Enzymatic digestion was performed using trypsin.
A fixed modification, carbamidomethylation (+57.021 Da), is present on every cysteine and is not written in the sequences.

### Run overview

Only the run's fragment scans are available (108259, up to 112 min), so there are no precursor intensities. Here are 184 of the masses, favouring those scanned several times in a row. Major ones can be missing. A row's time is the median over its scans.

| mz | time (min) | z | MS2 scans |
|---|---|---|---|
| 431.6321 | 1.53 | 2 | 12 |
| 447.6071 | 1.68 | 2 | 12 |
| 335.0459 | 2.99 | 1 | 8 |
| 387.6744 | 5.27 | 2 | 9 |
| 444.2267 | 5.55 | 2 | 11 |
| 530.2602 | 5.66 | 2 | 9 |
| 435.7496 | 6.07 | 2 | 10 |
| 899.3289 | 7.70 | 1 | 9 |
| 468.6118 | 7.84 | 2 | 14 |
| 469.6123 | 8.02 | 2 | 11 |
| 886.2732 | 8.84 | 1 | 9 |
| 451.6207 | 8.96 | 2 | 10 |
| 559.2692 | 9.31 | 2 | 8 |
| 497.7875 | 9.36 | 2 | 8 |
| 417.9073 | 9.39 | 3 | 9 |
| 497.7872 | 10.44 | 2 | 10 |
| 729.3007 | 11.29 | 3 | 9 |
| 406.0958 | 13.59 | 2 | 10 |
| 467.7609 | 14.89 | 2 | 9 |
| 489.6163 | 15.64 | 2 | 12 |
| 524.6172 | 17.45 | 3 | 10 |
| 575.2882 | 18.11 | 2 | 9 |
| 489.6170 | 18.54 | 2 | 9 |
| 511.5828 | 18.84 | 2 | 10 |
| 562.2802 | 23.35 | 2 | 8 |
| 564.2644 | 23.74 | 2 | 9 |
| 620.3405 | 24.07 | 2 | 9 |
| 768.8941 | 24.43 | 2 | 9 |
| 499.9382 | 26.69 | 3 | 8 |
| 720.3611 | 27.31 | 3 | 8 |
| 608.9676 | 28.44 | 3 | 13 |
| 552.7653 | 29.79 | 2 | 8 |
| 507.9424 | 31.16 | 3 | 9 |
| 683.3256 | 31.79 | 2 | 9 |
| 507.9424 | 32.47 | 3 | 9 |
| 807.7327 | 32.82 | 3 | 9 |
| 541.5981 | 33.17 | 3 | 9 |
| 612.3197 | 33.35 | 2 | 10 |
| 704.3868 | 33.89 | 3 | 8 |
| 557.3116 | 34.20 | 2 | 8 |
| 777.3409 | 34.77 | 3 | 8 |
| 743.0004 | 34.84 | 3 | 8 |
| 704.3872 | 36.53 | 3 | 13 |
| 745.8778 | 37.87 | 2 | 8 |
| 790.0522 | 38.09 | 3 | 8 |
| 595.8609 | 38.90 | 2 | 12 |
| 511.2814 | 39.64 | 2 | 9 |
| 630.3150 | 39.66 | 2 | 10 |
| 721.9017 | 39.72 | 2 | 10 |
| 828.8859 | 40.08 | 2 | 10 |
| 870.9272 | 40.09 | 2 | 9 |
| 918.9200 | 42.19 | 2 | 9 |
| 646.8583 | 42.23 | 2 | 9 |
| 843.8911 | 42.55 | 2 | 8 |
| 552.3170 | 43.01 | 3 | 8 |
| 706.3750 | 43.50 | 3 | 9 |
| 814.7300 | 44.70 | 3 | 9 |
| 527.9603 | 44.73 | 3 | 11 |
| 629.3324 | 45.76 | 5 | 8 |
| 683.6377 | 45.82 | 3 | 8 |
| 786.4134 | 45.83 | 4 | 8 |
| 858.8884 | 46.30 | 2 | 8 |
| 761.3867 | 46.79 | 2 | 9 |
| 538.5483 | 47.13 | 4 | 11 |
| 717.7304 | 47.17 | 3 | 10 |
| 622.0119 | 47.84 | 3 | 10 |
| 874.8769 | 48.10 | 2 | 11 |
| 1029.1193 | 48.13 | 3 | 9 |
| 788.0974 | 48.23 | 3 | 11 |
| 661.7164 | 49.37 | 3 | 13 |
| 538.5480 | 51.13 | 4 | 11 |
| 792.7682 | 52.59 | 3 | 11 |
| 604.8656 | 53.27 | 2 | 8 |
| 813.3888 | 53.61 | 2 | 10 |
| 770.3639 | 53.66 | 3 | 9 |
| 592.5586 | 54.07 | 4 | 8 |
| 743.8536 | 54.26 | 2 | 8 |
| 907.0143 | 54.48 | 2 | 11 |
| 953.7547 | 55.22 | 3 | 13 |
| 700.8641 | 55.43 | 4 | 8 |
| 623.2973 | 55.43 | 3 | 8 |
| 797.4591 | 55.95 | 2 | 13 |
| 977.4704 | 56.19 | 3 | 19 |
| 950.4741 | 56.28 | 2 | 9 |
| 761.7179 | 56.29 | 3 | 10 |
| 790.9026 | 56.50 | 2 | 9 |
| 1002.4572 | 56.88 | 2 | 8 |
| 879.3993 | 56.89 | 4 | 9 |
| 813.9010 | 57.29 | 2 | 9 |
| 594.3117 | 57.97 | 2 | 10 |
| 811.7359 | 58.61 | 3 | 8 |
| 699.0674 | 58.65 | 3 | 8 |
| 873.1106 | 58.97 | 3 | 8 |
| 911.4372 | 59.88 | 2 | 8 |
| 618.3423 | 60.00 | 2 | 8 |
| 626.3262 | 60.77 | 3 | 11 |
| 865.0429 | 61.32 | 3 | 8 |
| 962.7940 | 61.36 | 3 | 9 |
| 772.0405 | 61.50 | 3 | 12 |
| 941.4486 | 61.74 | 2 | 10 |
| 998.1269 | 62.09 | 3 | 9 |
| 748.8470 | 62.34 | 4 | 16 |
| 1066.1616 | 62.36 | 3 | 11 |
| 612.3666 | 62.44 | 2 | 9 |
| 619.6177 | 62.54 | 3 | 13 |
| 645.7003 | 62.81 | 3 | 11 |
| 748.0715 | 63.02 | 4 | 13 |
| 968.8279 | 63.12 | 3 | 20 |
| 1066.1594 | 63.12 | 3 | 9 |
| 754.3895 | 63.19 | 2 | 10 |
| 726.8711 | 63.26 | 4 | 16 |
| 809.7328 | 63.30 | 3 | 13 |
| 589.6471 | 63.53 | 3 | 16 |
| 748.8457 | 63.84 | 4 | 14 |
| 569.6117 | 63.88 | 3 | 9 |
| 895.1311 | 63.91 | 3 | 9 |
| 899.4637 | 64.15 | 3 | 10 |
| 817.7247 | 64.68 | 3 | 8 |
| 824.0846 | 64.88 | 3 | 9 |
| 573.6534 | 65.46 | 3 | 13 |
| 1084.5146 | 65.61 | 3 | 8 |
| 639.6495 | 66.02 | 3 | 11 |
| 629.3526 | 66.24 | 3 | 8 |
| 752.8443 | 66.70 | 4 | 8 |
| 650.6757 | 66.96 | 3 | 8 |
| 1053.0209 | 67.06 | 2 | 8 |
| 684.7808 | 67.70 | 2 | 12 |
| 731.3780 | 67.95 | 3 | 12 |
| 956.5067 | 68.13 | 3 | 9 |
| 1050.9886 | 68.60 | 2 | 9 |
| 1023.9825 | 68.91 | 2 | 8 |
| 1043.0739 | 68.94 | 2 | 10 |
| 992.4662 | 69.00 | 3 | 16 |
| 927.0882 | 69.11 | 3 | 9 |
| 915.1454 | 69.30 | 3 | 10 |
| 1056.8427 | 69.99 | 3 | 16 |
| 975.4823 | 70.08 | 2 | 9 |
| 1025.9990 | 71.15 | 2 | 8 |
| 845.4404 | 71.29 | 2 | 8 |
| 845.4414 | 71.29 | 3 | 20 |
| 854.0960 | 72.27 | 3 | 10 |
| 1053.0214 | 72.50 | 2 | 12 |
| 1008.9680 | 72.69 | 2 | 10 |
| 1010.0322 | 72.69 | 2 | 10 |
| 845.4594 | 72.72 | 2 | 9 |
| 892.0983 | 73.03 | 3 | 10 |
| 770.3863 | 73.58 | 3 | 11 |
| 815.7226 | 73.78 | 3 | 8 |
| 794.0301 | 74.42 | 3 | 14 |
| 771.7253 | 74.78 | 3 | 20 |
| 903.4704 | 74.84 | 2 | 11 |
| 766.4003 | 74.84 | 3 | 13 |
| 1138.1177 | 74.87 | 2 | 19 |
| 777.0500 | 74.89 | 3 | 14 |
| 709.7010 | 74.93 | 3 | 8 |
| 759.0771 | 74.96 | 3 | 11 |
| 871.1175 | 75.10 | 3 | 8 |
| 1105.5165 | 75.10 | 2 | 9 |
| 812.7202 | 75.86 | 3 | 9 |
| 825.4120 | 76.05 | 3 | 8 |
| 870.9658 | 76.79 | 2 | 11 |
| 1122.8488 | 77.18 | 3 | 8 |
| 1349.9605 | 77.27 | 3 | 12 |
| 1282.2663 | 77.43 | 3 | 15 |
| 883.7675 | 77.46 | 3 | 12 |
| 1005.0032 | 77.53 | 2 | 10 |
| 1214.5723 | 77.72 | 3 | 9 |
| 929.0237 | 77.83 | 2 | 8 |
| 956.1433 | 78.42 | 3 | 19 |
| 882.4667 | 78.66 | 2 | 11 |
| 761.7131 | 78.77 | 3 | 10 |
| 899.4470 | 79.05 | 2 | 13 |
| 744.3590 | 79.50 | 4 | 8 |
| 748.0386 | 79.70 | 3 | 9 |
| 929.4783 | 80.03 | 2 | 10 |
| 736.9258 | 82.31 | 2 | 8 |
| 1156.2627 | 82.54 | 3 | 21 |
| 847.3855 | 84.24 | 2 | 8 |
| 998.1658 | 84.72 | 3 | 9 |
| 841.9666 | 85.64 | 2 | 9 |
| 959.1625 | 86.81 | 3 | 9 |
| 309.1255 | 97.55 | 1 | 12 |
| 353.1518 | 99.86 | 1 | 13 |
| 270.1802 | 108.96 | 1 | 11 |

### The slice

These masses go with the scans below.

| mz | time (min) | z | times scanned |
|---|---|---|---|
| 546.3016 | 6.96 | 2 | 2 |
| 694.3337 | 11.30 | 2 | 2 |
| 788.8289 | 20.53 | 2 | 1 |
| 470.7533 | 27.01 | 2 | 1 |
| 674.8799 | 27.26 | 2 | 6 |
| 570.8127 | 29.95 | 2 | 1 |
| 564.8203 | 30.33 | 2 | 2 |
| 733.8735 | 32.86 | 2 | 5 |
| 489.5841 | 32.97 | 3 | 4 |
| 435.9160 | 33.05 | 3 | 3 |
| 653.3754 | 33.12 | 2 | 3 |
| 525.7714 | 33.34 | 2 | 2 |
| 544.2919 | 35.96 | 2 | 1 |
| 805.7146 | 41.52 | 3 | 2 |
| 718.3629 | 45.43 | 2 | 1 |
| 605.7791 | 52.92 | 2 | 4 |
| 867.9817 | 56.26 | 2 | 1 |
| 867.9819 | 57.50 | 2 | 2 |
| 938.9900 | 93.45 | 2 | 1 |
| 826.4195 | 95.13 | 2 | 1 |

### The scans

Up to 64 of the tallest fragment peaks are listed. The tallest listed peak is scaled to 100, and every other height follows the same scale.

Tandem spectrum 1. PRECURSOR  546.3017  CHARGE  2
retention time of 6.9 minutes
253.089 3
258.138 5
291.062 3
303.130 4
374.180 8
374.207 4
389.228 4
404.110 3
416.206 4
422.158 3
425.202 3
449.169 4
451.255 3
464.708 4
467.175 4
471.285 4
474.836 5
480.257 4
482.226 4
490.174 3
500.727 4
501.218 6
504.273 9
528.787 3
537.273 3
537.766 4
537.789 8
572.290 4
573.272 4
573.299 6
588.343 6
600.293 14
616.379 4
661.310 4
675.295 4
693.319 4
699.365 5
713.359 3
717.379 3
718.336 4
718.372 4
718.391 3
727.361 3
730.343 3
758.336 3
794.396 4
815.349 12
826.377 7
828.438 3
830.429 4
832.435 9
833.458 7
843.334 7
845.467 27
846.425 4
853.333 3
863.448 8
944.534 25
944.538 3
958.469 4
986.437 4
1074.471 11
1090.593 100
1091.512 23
Potential peptides: {"FVKENEVVK": "90%"}
Fragment matches: 588.343 (y5); 717.379 (y6 +E); 845.467 (y7 +K); 944.538 (y8 +V); 504.273 (b4); 374.180 (b6++ +NE); 846.425 (b7 +V); 699.365 (y6-H2O); 730.343 (b6-NH3); 828.438 (b7-H2O); 537.789 (p-NH3++)

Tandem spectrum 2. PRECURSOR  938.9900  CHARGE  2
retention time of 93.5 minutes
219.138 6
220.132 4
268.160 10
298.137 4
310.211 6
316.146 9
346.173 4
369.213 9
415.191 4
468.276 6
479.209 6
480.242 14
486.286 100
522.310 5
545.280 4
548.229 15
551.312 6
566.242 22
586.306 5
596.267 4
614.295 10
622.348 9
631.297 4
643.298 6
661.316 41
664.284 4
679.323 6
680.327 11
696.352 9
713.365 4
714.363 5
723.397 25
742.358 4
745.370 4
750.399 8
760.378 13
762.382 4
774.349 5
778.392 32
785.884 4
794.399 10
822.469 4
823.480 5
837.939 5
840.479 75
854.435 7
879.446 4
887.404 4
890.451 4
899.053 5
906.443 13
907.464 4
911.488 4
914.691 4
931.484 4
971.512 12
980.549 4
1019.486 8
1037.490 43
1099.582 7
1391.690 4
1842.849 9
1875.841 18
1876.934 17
Potential peptides: {"DSLYSIVQMPSGIPVATV": "99%"}
Fragment matches: 219.138 (y2 +TV); 486.286 (y5 +PVA); 840.479 (y9); 971.512 (y10 +M); 1099.582 (y11 +Q); 316.146 (b3 +DSL); 479.209 (b4 +Y); 566.242 (b5 +S); 679.323 (b6 +I); 778.392 (b7 +V); 906.443 (b8 +Q); 1037.490 (b9 +M); 1391.690 (b13); 468.276 (y5-H2O); 822.469 (y9-H2O); 298.137 (b3-H2O); 548.229 (b5-H2O); 661.316 (b6-H2O); 760.378 (b7-H2O); 1019.486 (b9-H2O); 750.399 (a7); 310.211 (int. IPV); 369.213 (int. PVAT); 551.312 (int. PSGIPV)

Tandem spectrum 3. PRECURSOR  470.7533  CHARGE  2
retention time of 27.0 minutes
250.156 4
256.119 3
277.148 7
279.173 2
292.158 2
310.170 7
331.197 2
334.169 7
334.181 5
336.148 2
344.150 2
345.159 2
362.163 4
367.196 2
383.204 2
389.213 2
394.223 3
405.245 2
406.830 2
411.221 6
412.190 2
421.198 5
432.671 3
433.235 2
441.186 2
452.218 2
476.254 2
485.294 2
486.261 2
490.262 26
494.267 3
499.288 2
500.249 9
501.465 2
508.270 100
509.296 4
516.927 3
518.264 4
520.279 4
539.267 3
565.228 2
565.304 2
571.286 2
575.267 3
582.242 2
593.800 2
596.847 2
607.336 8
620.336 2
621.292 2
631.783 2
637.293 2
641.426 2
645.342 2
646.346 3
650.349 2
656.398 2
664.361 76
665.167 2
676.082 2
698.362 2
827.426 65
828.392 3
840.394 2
Potential peptides: {"IYGVPTYK": "99%"}
Fragment matches: 310.170 (y2 +YK); 411.221 (y3 +T); 508.270 (y4 +P); 607.336 (y5 +V); 664.361 (y6 +G); 827.426 (y7 +Y); 277.148 (b2 +IY); 334.181 (b3 +G); 433.235 (b4 +V); 490.262 (y4-H2O); 646.346 (y6-H2O); 405.245 (a4)

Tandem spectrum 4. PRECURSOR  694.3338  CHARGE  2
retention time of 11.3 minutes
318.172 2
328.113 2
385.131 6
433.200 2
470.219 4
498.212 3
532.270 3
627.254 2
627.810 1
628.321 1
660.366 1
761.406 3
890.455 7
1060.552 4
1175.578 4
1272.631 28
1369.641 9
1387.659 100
Potential peptides: {"DPDGIETKVDGNK": "99%"}
Fragment matches: 318.172 (y3 +GNK); 433.200 (y4 +D); 532.270 (y5 +V); 660.366 (y6 +K); 761.406 (y7 +T); 890.455 (y8 +E); 1060.552 (y10 +GI); 1175.578 (y11 +D); 1272.631 (y12 +P); 328.113 (b3 +DPD); 385.131 (b4 +G); 498.212 (b5 +I); 627.254 (b6 +E); 627.810 (y12-H2O++); 470.219 (a5); 1387.659 (p)

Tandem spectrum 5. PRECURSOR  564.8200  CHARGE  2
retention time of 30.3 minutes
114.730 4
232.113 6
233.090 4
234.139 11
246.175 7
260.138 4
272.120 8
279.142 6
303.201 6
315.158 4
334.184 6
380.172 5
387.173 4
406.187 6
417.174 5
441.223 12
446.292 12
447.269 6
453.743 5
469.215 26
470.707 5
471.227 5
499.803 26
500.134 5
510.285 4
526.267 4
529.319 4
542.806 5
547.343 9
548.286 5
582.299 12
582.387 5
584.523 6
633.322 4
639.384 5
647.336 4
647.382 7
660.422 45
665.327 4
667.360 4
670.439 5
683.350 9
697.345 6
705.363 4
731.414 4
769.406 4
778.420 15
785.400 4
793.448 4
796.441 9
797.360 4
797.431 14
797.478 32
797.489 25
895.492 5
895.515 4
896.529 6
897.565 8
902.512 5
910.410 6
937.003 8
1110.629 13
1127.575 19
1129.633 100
Potential peptides: no confident match

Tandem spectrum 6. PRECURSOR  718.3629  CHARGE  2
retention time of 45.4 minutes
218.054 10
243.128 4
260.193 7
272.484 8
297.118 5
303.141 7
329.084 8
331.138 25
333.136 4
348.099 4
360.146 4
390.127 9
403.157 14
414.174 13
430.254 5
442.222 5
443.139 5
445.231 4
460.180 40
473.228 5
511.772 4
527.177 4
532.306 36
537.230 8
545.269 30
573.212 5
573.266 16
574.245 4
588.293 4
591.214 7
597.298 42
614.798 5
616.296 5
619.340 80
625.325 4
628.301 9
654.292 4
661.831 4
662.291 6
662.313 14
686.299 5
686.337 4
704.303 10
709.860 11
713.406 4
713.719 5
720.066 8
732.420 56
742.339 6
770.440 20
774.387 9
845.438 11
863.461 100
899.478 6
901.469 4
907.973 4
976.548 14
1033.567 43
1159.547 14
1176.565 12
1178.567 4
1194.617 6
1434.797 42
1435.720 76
Potential peptides: {"IYMEEGQDLPIK": "65%"}
Fragment matches: 260.193 (y2 +IK); 713.406 (y6); 770.440 (y7 +G); 899.478 (y8 +E); 1159.547 (y10 +ME); 537.230 (b4)

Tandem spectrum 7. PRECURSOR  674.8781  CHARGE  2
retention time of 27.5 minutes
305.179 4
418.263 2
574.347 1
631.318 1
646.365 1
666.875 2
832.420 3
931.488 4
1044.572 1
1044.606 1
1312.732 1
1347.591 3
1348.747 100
Potential peptides: {"[+43.0058]-IRGLYEGVLTGK": "35%"}
Fragment matches: 305.179 (y3 +TGK); 418.263 (y4 +L); 574.347 (y6 +GV); 646.365 (b5); 832.420 (b7 +EG); 931.488 (b8 +V); 1044.572 (b9 +L); 1348.747 (p)

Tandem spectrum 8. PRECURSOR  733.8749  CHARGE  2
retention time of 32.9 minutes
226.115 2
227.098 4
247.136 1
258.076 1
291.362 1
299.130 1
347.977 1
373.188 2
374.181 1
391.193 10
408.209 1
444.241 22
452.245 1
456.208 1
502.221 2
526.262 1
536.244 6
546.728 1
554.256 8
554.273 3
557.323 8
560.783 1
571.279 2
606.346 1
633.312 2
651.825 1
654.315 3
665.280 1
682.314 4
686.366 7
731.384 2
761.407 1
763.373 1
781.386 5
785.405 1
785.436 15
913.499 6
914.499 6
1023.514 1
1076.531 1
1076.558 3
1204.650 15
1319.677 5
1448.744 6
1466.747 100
Potential peptides: {"FDKYQVELPEAK": "99%"}
Fragment matches: 444.241 (y4); 557.323 (y5 +L); 686.366 (y6 +E); 785.436 (y7 +V); 913.499 (y8 +Q); 1076.558 (y9 +Y); 1204.650 (y10 +K); 1319.677 (y11 +D); 391.193 (b3 +FDK); 554.256 (b4 +Y); 682.314 (b5 +Q); 781.386 (b6 +V); 1023.514 (b8 +EL); 560.783 (b9++ +P); 373.188 (b3-H2O); 536.244 (b4-H2O); 665.280 (b5-NH3); 763.373 (b6-H2O); 651.825 (b11-H2O++); 526.262 (a4); 1466.747 (p); 914.499 (y8 isotope)

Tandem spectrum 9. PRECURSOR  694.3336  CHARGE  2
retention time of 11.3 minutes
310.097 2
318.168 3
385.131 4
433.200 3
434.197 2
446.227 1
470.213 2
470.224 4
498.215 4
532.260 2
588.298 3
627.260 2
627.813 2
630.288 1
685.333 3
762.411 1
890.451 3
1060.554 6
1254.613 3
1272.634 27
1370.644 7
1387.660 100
Same precursor as scan 4 and at about the same time. Shared peaks include scan 4's b4, b5, b6, y4, y8, y10 and y12.
Potential peptides: {"DPDGIETKVDGNK": "99%"}
Fragment matches: 433.200 (y4); 890.451 (y8); 1060.554 (y10 +GI); 588.298 (y11++ +D); 1272.634 (y12 +P); 385.131 (b4); 498.215 (b5 +I); 627.260 (b6 +E); 1254.613 (y12-H2O); 627.813 (y12-H2O++); 310.097 (b3-H2O); 470.224 (a5); 685.333 (p-H2O++); 1387.660 (p)

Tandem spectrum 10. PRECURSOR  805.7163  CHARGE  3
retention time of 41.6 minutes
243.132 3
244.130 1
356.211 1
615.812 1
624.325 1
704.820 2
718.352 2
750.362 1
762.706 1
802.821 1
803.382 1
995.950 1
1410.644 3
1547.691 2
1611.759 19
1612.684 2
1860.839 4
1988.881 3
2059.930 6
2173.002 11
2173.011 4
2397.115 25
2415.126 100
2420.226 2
Potential peptides: {"ELLAQNAQHKDWACTEELMK": "90%"}
Fragment matches: 750.362 (y6); 1410.644 (y11); 1547.691 (y12 +H); 1860.839 (y15 +NAQ); 1988.881 (y16 +Q); 2059.930 (y17 +A); 2173.011 (y18 +L); 762.706 (y19+++ +L); 243.132 (b2 +EL); 356.211 (b3 +L); 615.812 (b11-H2O++); 2415.126 (p)

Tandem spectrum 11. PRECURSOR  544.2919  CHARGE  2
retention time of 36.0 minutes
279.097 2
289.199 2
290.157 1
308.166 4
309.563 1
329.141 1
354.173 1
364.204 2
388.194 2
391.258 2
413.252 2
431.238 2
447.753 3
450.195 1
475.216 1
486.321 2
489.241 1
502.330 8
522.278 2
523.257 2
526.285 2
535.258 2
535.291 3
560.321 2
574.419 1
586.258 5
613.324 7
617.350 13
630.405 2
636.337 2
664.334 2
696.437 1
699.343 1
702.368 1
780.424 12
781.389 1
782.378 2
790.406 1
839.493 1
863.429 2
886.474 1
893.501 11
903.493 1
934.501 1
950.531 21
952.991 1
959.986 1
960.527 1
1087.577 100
Potential peptides: {"HGLYDLTLR": "99%"}
Fragment matches: 502.330 (y4); 617.350 (y5 +D); 780.424 (y6 +Y); 893.501 (y7 +L); 950.531 (y8 +G); 308.166 (b3 +HGL); 586.258 (b5 +YD); 699.343 (b6 +L); 290.157 (b3-H2O); 782.378 (b7-H2O); 535.291 (p-H2O++); 1087.577 (p)

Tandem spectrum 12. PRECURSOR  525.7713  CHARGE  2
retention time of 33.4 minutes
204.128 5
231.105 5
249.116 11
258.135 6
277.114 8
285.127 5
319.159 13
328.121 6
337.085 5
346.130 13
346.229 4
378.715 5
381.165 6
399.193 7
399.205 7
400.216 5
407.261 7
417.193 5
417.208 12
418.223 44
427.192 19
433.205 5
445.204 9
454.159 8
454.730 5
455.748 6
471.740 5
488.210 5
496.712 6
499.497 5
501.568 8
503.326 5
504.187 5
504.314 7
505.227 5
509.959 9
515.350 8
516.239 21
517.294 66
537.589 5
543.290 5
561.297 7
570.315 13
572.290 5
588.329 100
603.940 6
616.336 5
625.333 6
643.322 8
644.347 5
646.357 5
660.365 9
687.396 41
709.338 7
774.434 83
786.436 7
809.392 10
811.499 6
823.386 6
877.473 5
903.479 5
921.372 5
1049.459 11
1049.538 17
Potential peptides: {"EFSVAVVDGK": "99%"}
Fragment matches: 204.128 (y2 +GK); 319.159 (y3 +D); 418.223 (y4 +V); 517.294 (y5 +V); 588.329 (y6 +A); 687.396 (y7 +V); 774.434 (y8 +S); 277.114 (b2 +EF); 400.216 (y4-H2O); 570.315 (y6-H2O); 378.715 (y8-H2O++); 903.479 (y9-H2O); 346.130 (b3-H2O); 445.204 (b4-H2O); 516.239 (b5-H2O); 249.116 (a2)

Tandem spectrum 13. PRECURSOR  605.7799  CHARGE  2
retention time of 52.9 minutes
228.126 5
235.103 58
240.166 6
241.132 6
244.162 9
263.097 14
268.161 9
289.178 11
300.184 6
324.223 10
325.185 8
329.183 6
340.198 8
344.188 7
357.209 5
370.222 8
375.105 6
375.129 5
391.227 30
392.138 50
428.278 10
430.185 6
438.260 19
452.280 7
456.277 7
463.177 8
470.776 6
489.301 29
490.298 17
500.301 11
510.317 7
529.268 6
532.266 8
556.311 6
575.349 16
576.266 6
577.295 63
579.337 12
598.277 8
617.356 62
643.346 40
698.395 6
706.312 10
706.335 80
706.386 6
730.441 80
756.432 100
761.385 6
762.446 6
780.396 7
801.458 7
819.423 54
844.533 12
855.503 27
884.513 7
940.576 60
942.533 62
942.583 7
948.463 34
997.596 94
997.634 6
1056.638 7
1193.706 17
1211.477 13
Potential peptides: {"DFEIEGEFPK": "99%"}
Fragment matches: 244.162 (y2 +PK); 391.227 (y3 +F); 577.295 (y5 +GE); 706.335 (y6 +E); 819.423 (y7 +I); 948.463 (y8 +E); 263.097 (b2 +DF); 392.138 (b3 +E); 235.103 (a2); 463.177 (int. EGEF)
Probably co-isolated: TLGPILQSIAAK (2+, m/z 606.36): 489.301 (y5); 617.356 (y6); 730.441 (y7); 940.576 (y9); 997.596 (y10)

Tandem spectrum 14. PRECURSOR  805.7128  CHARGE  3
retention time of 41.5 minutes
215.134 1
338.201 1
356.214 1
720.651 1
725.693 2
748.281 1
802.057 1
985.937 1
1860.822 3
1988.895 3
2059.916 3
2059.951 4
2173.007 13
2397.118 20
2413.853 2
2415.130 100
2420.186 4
Same precursor as scan 10 and at about the same time. Recurring here: scan 10's b3, y15, y16, y17 and y18.
Potential peptides: {"ELLAQNAQHKDWACTEELMK": "60%"}
Fragment matches: 1860.822 (y15); 1988.895 (y16 +Q); 2059.916 (y17 +A); 2173.007 (y18 +L); 356.214 (b3 +ELL); 985.937 (y16-H2O++); 338.201 (b3-H2O); 215.134 (a2); 2415.130 (p)

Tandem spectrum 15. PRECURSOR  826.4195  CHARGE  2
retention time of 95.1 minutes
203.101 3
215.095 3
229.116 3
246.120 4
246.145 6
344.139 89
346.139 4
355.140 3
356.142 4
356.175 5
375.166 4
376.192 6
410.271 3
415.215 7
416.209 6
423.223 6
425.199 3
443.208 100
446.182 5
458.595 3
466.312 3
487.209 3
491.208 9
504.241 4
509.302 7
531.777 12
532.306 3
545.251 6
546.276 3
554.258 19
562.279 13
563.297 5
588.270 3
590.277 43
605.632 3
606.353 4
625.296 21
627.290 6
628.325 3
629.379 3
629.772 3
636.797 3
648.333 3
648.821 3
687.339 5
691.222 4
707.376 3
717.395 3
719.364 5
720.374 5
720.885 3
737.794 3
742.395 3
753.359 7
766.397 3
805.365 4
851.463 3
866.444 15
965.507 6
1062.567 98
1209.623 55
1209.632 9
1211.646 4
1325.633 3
Potential peptides: {"DVEVFPVLQAMFEK": "99%"}
Fragment matches: 423.223 (y3 +FEK); 554.258 (y4 +M); 625.296 (y5 +A); 753.359 (y6 +Q); 866.444 (y7 +L); 965.507 (y8 +V); 1062.567 (y9 +P); 531.777 (y9++); 1209.632 (y10 +F); 719.364 (y12++ +EV); 344.139 (b3 +DVE); 443.208 (b4 +V); 590.277 (b5 +F); 687.339 (b6 +P); 425.199 (b4-H2O); 415.215 (a4); 562.279 (a5); 229.116 (int. VE); 509.302 (int. PVLQA)

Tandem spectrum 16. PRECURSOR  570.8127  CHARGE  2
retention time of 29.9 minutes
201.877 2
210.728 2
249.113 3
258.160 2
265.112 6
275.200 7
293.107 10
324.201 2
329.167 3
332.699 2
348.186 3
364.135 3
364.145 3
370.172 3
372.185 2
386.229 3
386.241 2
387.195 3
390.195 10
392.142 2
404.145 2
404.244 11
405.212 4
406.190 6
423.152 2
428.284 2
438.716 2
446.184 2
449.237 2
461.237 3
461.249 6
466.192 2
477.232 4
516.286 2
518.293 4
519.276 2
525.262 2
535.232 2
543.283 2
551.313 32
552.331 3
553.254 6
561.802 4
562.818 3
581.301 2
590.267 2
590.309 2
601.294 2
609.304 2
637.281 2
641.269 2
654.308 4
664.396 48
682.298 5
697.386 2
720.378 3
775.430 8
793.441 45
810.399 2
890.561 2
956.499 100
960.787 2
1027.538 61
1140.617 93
Potential peptides: {"LAYELFEKK": "99%"}
Fragment matches: 275.200 (y2 +KK); 404.244 (y3 +E); 551.313 (y4 +F); 664.396 (y5 +L); 332.699 (y5++); 793.441 (y6 +E); 956.499 (y7 +Y); 1027.538 (y8 +A); 348.186 (b3 +LAY); 477.232 (b4 +E); 590.309 (b5 +L); 386.241 (y3-H2O); 775.430 (y6-H2O); 449.237 (a4); 561.802 (p-H2O++); 1140.617 (p); 293.107 (int. YE); 364.145 (int. AYE); 372.185 (int. ELF-H2O); 390.195 (int. ELF); 405.212 (int. FEK); 518.293 (int. LFEK)

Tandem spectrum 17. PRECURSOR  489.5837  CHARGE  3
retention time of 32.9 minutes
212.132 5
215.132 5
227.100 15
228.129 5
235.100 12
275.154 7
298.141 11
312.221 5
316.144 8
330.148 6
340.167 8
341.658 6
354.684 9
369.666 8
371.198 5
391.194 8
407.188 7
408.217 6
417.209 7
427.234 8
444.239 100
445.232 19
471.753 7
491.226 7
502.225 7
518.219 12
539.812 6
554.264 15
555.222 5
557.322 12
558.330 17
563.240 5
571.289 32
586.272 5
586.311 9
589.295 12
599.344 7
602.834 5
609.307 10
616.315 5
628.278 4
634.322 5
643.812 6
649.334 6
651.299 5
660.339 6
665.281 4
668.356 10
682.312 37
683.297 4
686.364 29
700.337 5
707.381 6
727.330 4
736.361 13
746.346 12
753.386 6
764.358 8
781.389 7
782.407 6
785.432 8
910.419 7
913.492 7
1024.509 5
Same neutral mass as scan 8, in a different charge state and at about the same time. Recurring here: that scan's b4, b5, b6, y4, y5, y6, y7 and y8.
Potential peptides: {"FDKYQVELPEAK": "99%"}
Fragment matches: 444.239 (y4); 557.322 (y5 +L); 686.364 (y6 +E); 785.432 (y7 +V); 913.492 (y8 +Q); 602.834 (y10++ +KY); 660.339 (y11++ +D); 391.194 (b3 +FDK); 554.264 (b4 +Y); 682.312 (b5 +Q); 341.658 (b5++); 781.389 (b6 +V); 910.419 (b7 +E); 668.356 (y6-H2O); 665.281 (b5-NH3); 764.358 (b6-NH3); 753.386 (a6); 227.100 (int. PE); 407.188 (int. DKY)

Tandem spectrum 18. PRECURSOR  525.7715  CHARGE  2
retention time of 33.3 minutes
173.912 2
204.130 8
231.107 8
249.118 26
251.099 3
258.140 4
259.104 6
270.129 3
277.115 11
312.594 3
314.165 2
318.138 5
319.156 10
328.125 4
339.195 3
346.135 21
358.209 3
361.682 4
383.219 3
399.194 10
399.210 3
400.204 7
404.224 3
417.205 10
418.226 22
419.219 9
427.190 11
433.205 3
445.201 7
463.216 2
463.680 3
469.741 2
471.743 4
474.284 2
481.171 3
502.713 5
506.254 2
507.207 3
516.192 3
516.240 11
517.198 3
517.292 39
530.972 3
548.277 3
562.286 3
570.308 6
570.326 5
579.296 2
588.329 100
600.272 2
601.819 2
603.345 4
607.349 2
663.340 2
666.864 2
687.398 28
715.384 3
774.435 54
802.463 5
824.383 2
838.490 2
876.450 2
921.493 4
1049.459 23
Same precursor as scan 12 and at about the same time. Shared peaks include that scan's b2, y2, y3, y4, y5, y6, y7 and y8.
Potential peptides: {"EFSVAVVDGK": "99%"}
Fragment matches: 204.130 (y2 +GK); 319.156 (y3 +D); 418.226 (y4 +V); 517.292 (y5 +V); 588.329 (y6 +A); 687.398 (y7 +V); 774.435 (y8 +S); 921.493 (y9 +F); 277.115 (b2 +EF); 463.216 (b4 +SV); 570.326 (y6-H2O); 259.104 (b2-H2O); 346.135 (b3-H2O); 445.201 (b4-H2O); 516.240 (b5-H2O); 249.118 (a2); 258.140 (int. SVA); 314.165 (int. VVD)

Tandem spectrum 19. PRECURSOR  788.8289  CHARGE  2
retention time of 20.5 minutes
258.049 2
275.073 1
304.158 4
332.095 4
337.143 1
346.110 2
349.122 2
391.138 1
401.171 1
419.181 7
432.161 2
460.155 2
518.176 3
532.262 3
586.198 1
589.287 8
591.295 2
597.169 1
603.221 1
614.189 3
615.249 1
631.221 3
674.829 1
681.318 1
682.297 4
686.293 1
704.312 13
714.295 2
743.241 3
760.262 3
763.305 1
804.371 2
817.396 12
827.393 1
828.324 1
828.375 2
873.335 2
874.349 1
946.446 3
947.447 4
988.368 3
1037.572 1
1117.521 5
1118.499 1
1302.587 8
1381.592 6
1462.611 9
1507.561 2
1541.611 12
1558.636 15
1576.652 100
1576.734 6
Potential peptides: {"NCGQGNELDGLDER": "99%"}
Fragment matches: 304.158 (y2 +ER); 419.181 (y3 +D); 532.262 (y4 +L); 589.287 (y5 +G); 704.312 (y6 +D); 817.396 (y7 +L); 946.446 (y8 +E); 1117.521 (y10 +GN); 1302.587 (y12 +GQ); 1462.611 (y13 +C); 275.073 (b2 +NC); 332.095 (b3 +G); 460.155 (b4 +Q); 631.221 (b6 +GN); 760.262 (b7 +E); 873.335 (b8 +L); 988.368 (b9 +D); 401.171 (y3-H2O); 686.293 (y6-H2O); 258.049 (b2-NH3); 614.189 (b6-NH3); 743.241 (b7-NH3); 432.161 (a4); 603.221 (a6); 1576.652 (p)

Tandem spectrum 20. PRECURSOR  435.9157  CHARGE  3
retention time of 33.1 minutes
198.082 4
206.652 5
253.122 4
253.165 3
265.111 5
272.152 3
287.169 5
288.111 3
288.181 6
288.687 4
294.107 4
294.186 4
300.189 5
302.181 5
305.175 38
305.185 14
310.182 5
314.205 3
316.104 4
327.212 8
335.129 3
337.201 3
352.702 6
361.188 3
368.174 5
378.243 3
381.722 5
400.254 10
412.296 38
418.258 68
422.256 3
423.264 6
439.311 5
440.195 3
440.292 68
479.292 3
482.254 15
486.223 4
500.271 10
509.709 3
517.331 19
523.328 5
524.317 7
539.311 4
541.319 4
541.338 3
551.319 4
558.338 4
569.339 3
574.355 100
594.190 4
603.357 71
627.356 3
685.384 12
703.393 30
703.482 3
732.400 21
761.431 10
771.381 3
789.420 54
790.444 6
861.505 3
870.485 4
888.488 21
Potential peptides: {"IRGLYEGVLTGK": "99%"}
Fragment matches: 517.331 (y5); 574.355 (y6 +G); 703.393 (y7 +E); 327.212 (b3 +IRG); 440.292 (b4 +L); 603.357 (b5 +Y); 302.181 (b5++); 732.400 (b6 +E); 789.420 (b7 +G); 888.488 (b8 +V); 287.169 (y3-H2O); 400.254 (y4-H2O); 685.384 (y7-H2O); 253.165 (b2-NH3); 310.182 (b3-NH3); 423.264 (b4-NH3); 870.485 (b8-H2O); 314.205 (int. VLT)

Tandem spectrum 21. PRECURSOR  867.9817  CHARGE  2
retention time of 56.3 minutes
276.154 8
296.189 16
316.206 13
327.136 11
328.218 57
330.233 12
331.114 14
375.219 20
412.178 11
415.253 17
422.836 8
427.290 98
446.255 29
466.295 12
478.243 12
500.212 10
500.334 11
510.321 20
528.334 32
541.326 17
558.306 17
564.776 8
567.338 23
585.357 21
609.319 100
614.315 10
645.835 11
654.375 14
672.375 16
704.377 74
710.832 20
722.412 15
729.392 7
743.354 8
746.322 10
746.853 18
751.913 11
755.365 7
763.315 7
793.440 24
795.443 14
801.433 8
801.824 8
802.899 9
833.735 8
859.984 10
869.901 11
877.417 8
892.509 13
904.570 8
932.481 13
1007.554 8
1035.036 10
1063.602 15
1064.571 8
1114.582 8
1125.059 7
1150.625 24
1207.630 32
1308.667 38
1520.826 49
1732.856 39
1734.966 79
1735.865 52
Potential peptides: {"TLIVTGSGNVAIYAVEK": "99%"}
Fragment matches: 276.154 (y2 +EK); 375.219 (y3 +V); 446.255 (y4 +A); 609.319 (y5 +Y); 722.412 (y6 +I); 793.440 (y7 +A); 892.509 (y8 +V); 1150.625 (y11 +SGN); 1207.630 (y12 +G); 1308.667 (y13 +T); 704.377 (y14++ +V); 1520.826 (y15 +I); 328.218 (b3 +TLI); 427.290 (b4 +V); 528.334 (b5 +T); 585.357 (b6 +G); 645.835 (y13-H2O++); 751.913 (y15-H2O++); 510.321 (b5-H2O); 567.338 (b6-H2O); 654.375 (b7-H2O)

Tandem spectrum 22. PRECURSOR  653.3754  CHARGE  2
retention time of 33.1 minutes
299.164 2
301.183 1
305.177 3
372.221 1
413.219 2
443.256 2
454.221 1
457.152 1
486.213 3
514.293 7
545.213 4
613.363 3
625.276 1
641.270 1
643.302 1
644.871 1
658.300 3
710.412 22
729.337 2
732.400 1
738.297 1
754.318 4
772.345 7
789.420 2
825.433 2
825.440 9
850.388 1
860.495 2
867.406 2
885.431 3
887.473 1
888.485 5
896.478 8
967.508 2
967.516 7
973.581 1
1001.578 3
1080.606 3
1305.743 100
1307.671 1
The same neutral mass as scan 20, at another charge and at about the same time. The peaks in common include scan 20's b6, b7 and b8.
Potential peptides: {"IRGLYEGVLTGK": "90%"}
Fragment matches: 305.177 (y3 +TGK); 732.400 (b6); 789.420 (b7 +G); 888.485 (b8 +V); 1001.578 (b9 +L); 860.495 (a8); 973.581 (a9); 644.871 (p-NH3++); 1305.743 (p)

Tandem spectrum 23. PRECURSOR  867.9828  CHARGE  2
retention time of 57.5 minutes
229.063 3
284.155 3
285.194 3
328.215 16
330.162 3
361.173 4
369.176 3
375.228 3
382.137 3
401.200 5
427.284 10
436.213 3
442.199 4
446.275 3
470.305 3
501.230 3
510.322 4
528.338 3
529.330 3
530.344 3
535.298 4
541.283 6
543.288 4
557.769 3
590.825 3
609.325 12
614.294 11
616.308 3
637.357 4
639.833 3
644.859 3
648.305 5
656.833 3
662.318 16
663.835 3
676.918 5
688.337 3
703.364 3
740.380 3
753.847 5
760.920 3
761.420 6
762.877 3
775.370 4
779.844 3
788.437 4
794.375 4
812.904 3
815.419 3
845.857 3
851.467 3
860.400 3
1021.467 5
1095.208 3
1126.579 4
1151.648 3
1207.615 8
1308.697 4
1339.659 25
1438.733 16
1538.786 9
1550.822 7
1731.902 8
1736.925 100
The same precursor as scan 21. Recurring here: scan 21's b4, b5, y3, y5 and y12.
Potential peptides: {"TLIVTGSGNVAIYAVEK": "90%"}
Fragment matches: 375.228 (y3 +VEK); 609.325 (y5 +YA); 1207.615 (y12); 1308.697 (y13 +T); 760.920 (y15++ +IV); 427.284 (b4); 528.338 (b5 +T); 510.322 (b5-H2O)

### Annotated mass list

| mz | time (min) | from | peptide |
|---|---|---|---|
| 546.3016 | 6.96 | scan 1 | FVKENEVVK |
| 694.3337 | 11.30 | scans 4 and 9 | DPDGIETKVDGNK |
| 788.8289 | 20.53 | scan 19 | NCGQGNELDGLDER |
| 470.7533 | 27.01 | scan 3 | IYGVPTYK |
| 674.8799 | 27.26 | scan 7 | [+43.0058]-IRGLYEGVLTGK (only a guess) |
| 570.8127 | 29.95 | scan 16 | LAYELFEKK |
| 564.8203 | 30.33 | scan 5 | unlabelled |
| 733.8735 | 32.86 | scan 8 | FDKYQVELPEAK |
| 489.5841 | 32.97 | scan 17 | FDKYQVELPEAK |
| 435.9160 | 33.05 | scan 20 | IRGLYEGVLTGK |
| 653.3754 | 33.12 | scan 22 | IRGLYEGVLTGK |
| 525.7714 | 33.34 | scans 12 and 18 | EFSVAVVDGK |
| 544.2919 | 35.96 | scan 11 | HGLYDLTLR |
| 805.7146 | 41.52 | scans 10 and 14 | ELLAQNAQHKDWACTEELMK |
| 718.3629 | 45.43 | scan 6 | IYMEEGQDLPIK (uncertain) |
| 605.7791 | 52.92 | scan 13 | DFEIEGEFPK |
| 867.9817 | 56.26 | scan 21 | TLIVTGSGNVAIYAVEK |
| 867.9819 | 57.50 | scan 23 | TLIVTGSGNVAIYAVEK |
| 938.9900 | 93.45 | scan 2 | DSLYSIVQMPSGIPVATV |
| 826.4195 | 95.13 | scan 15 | DVEVFPVLQAMFEK |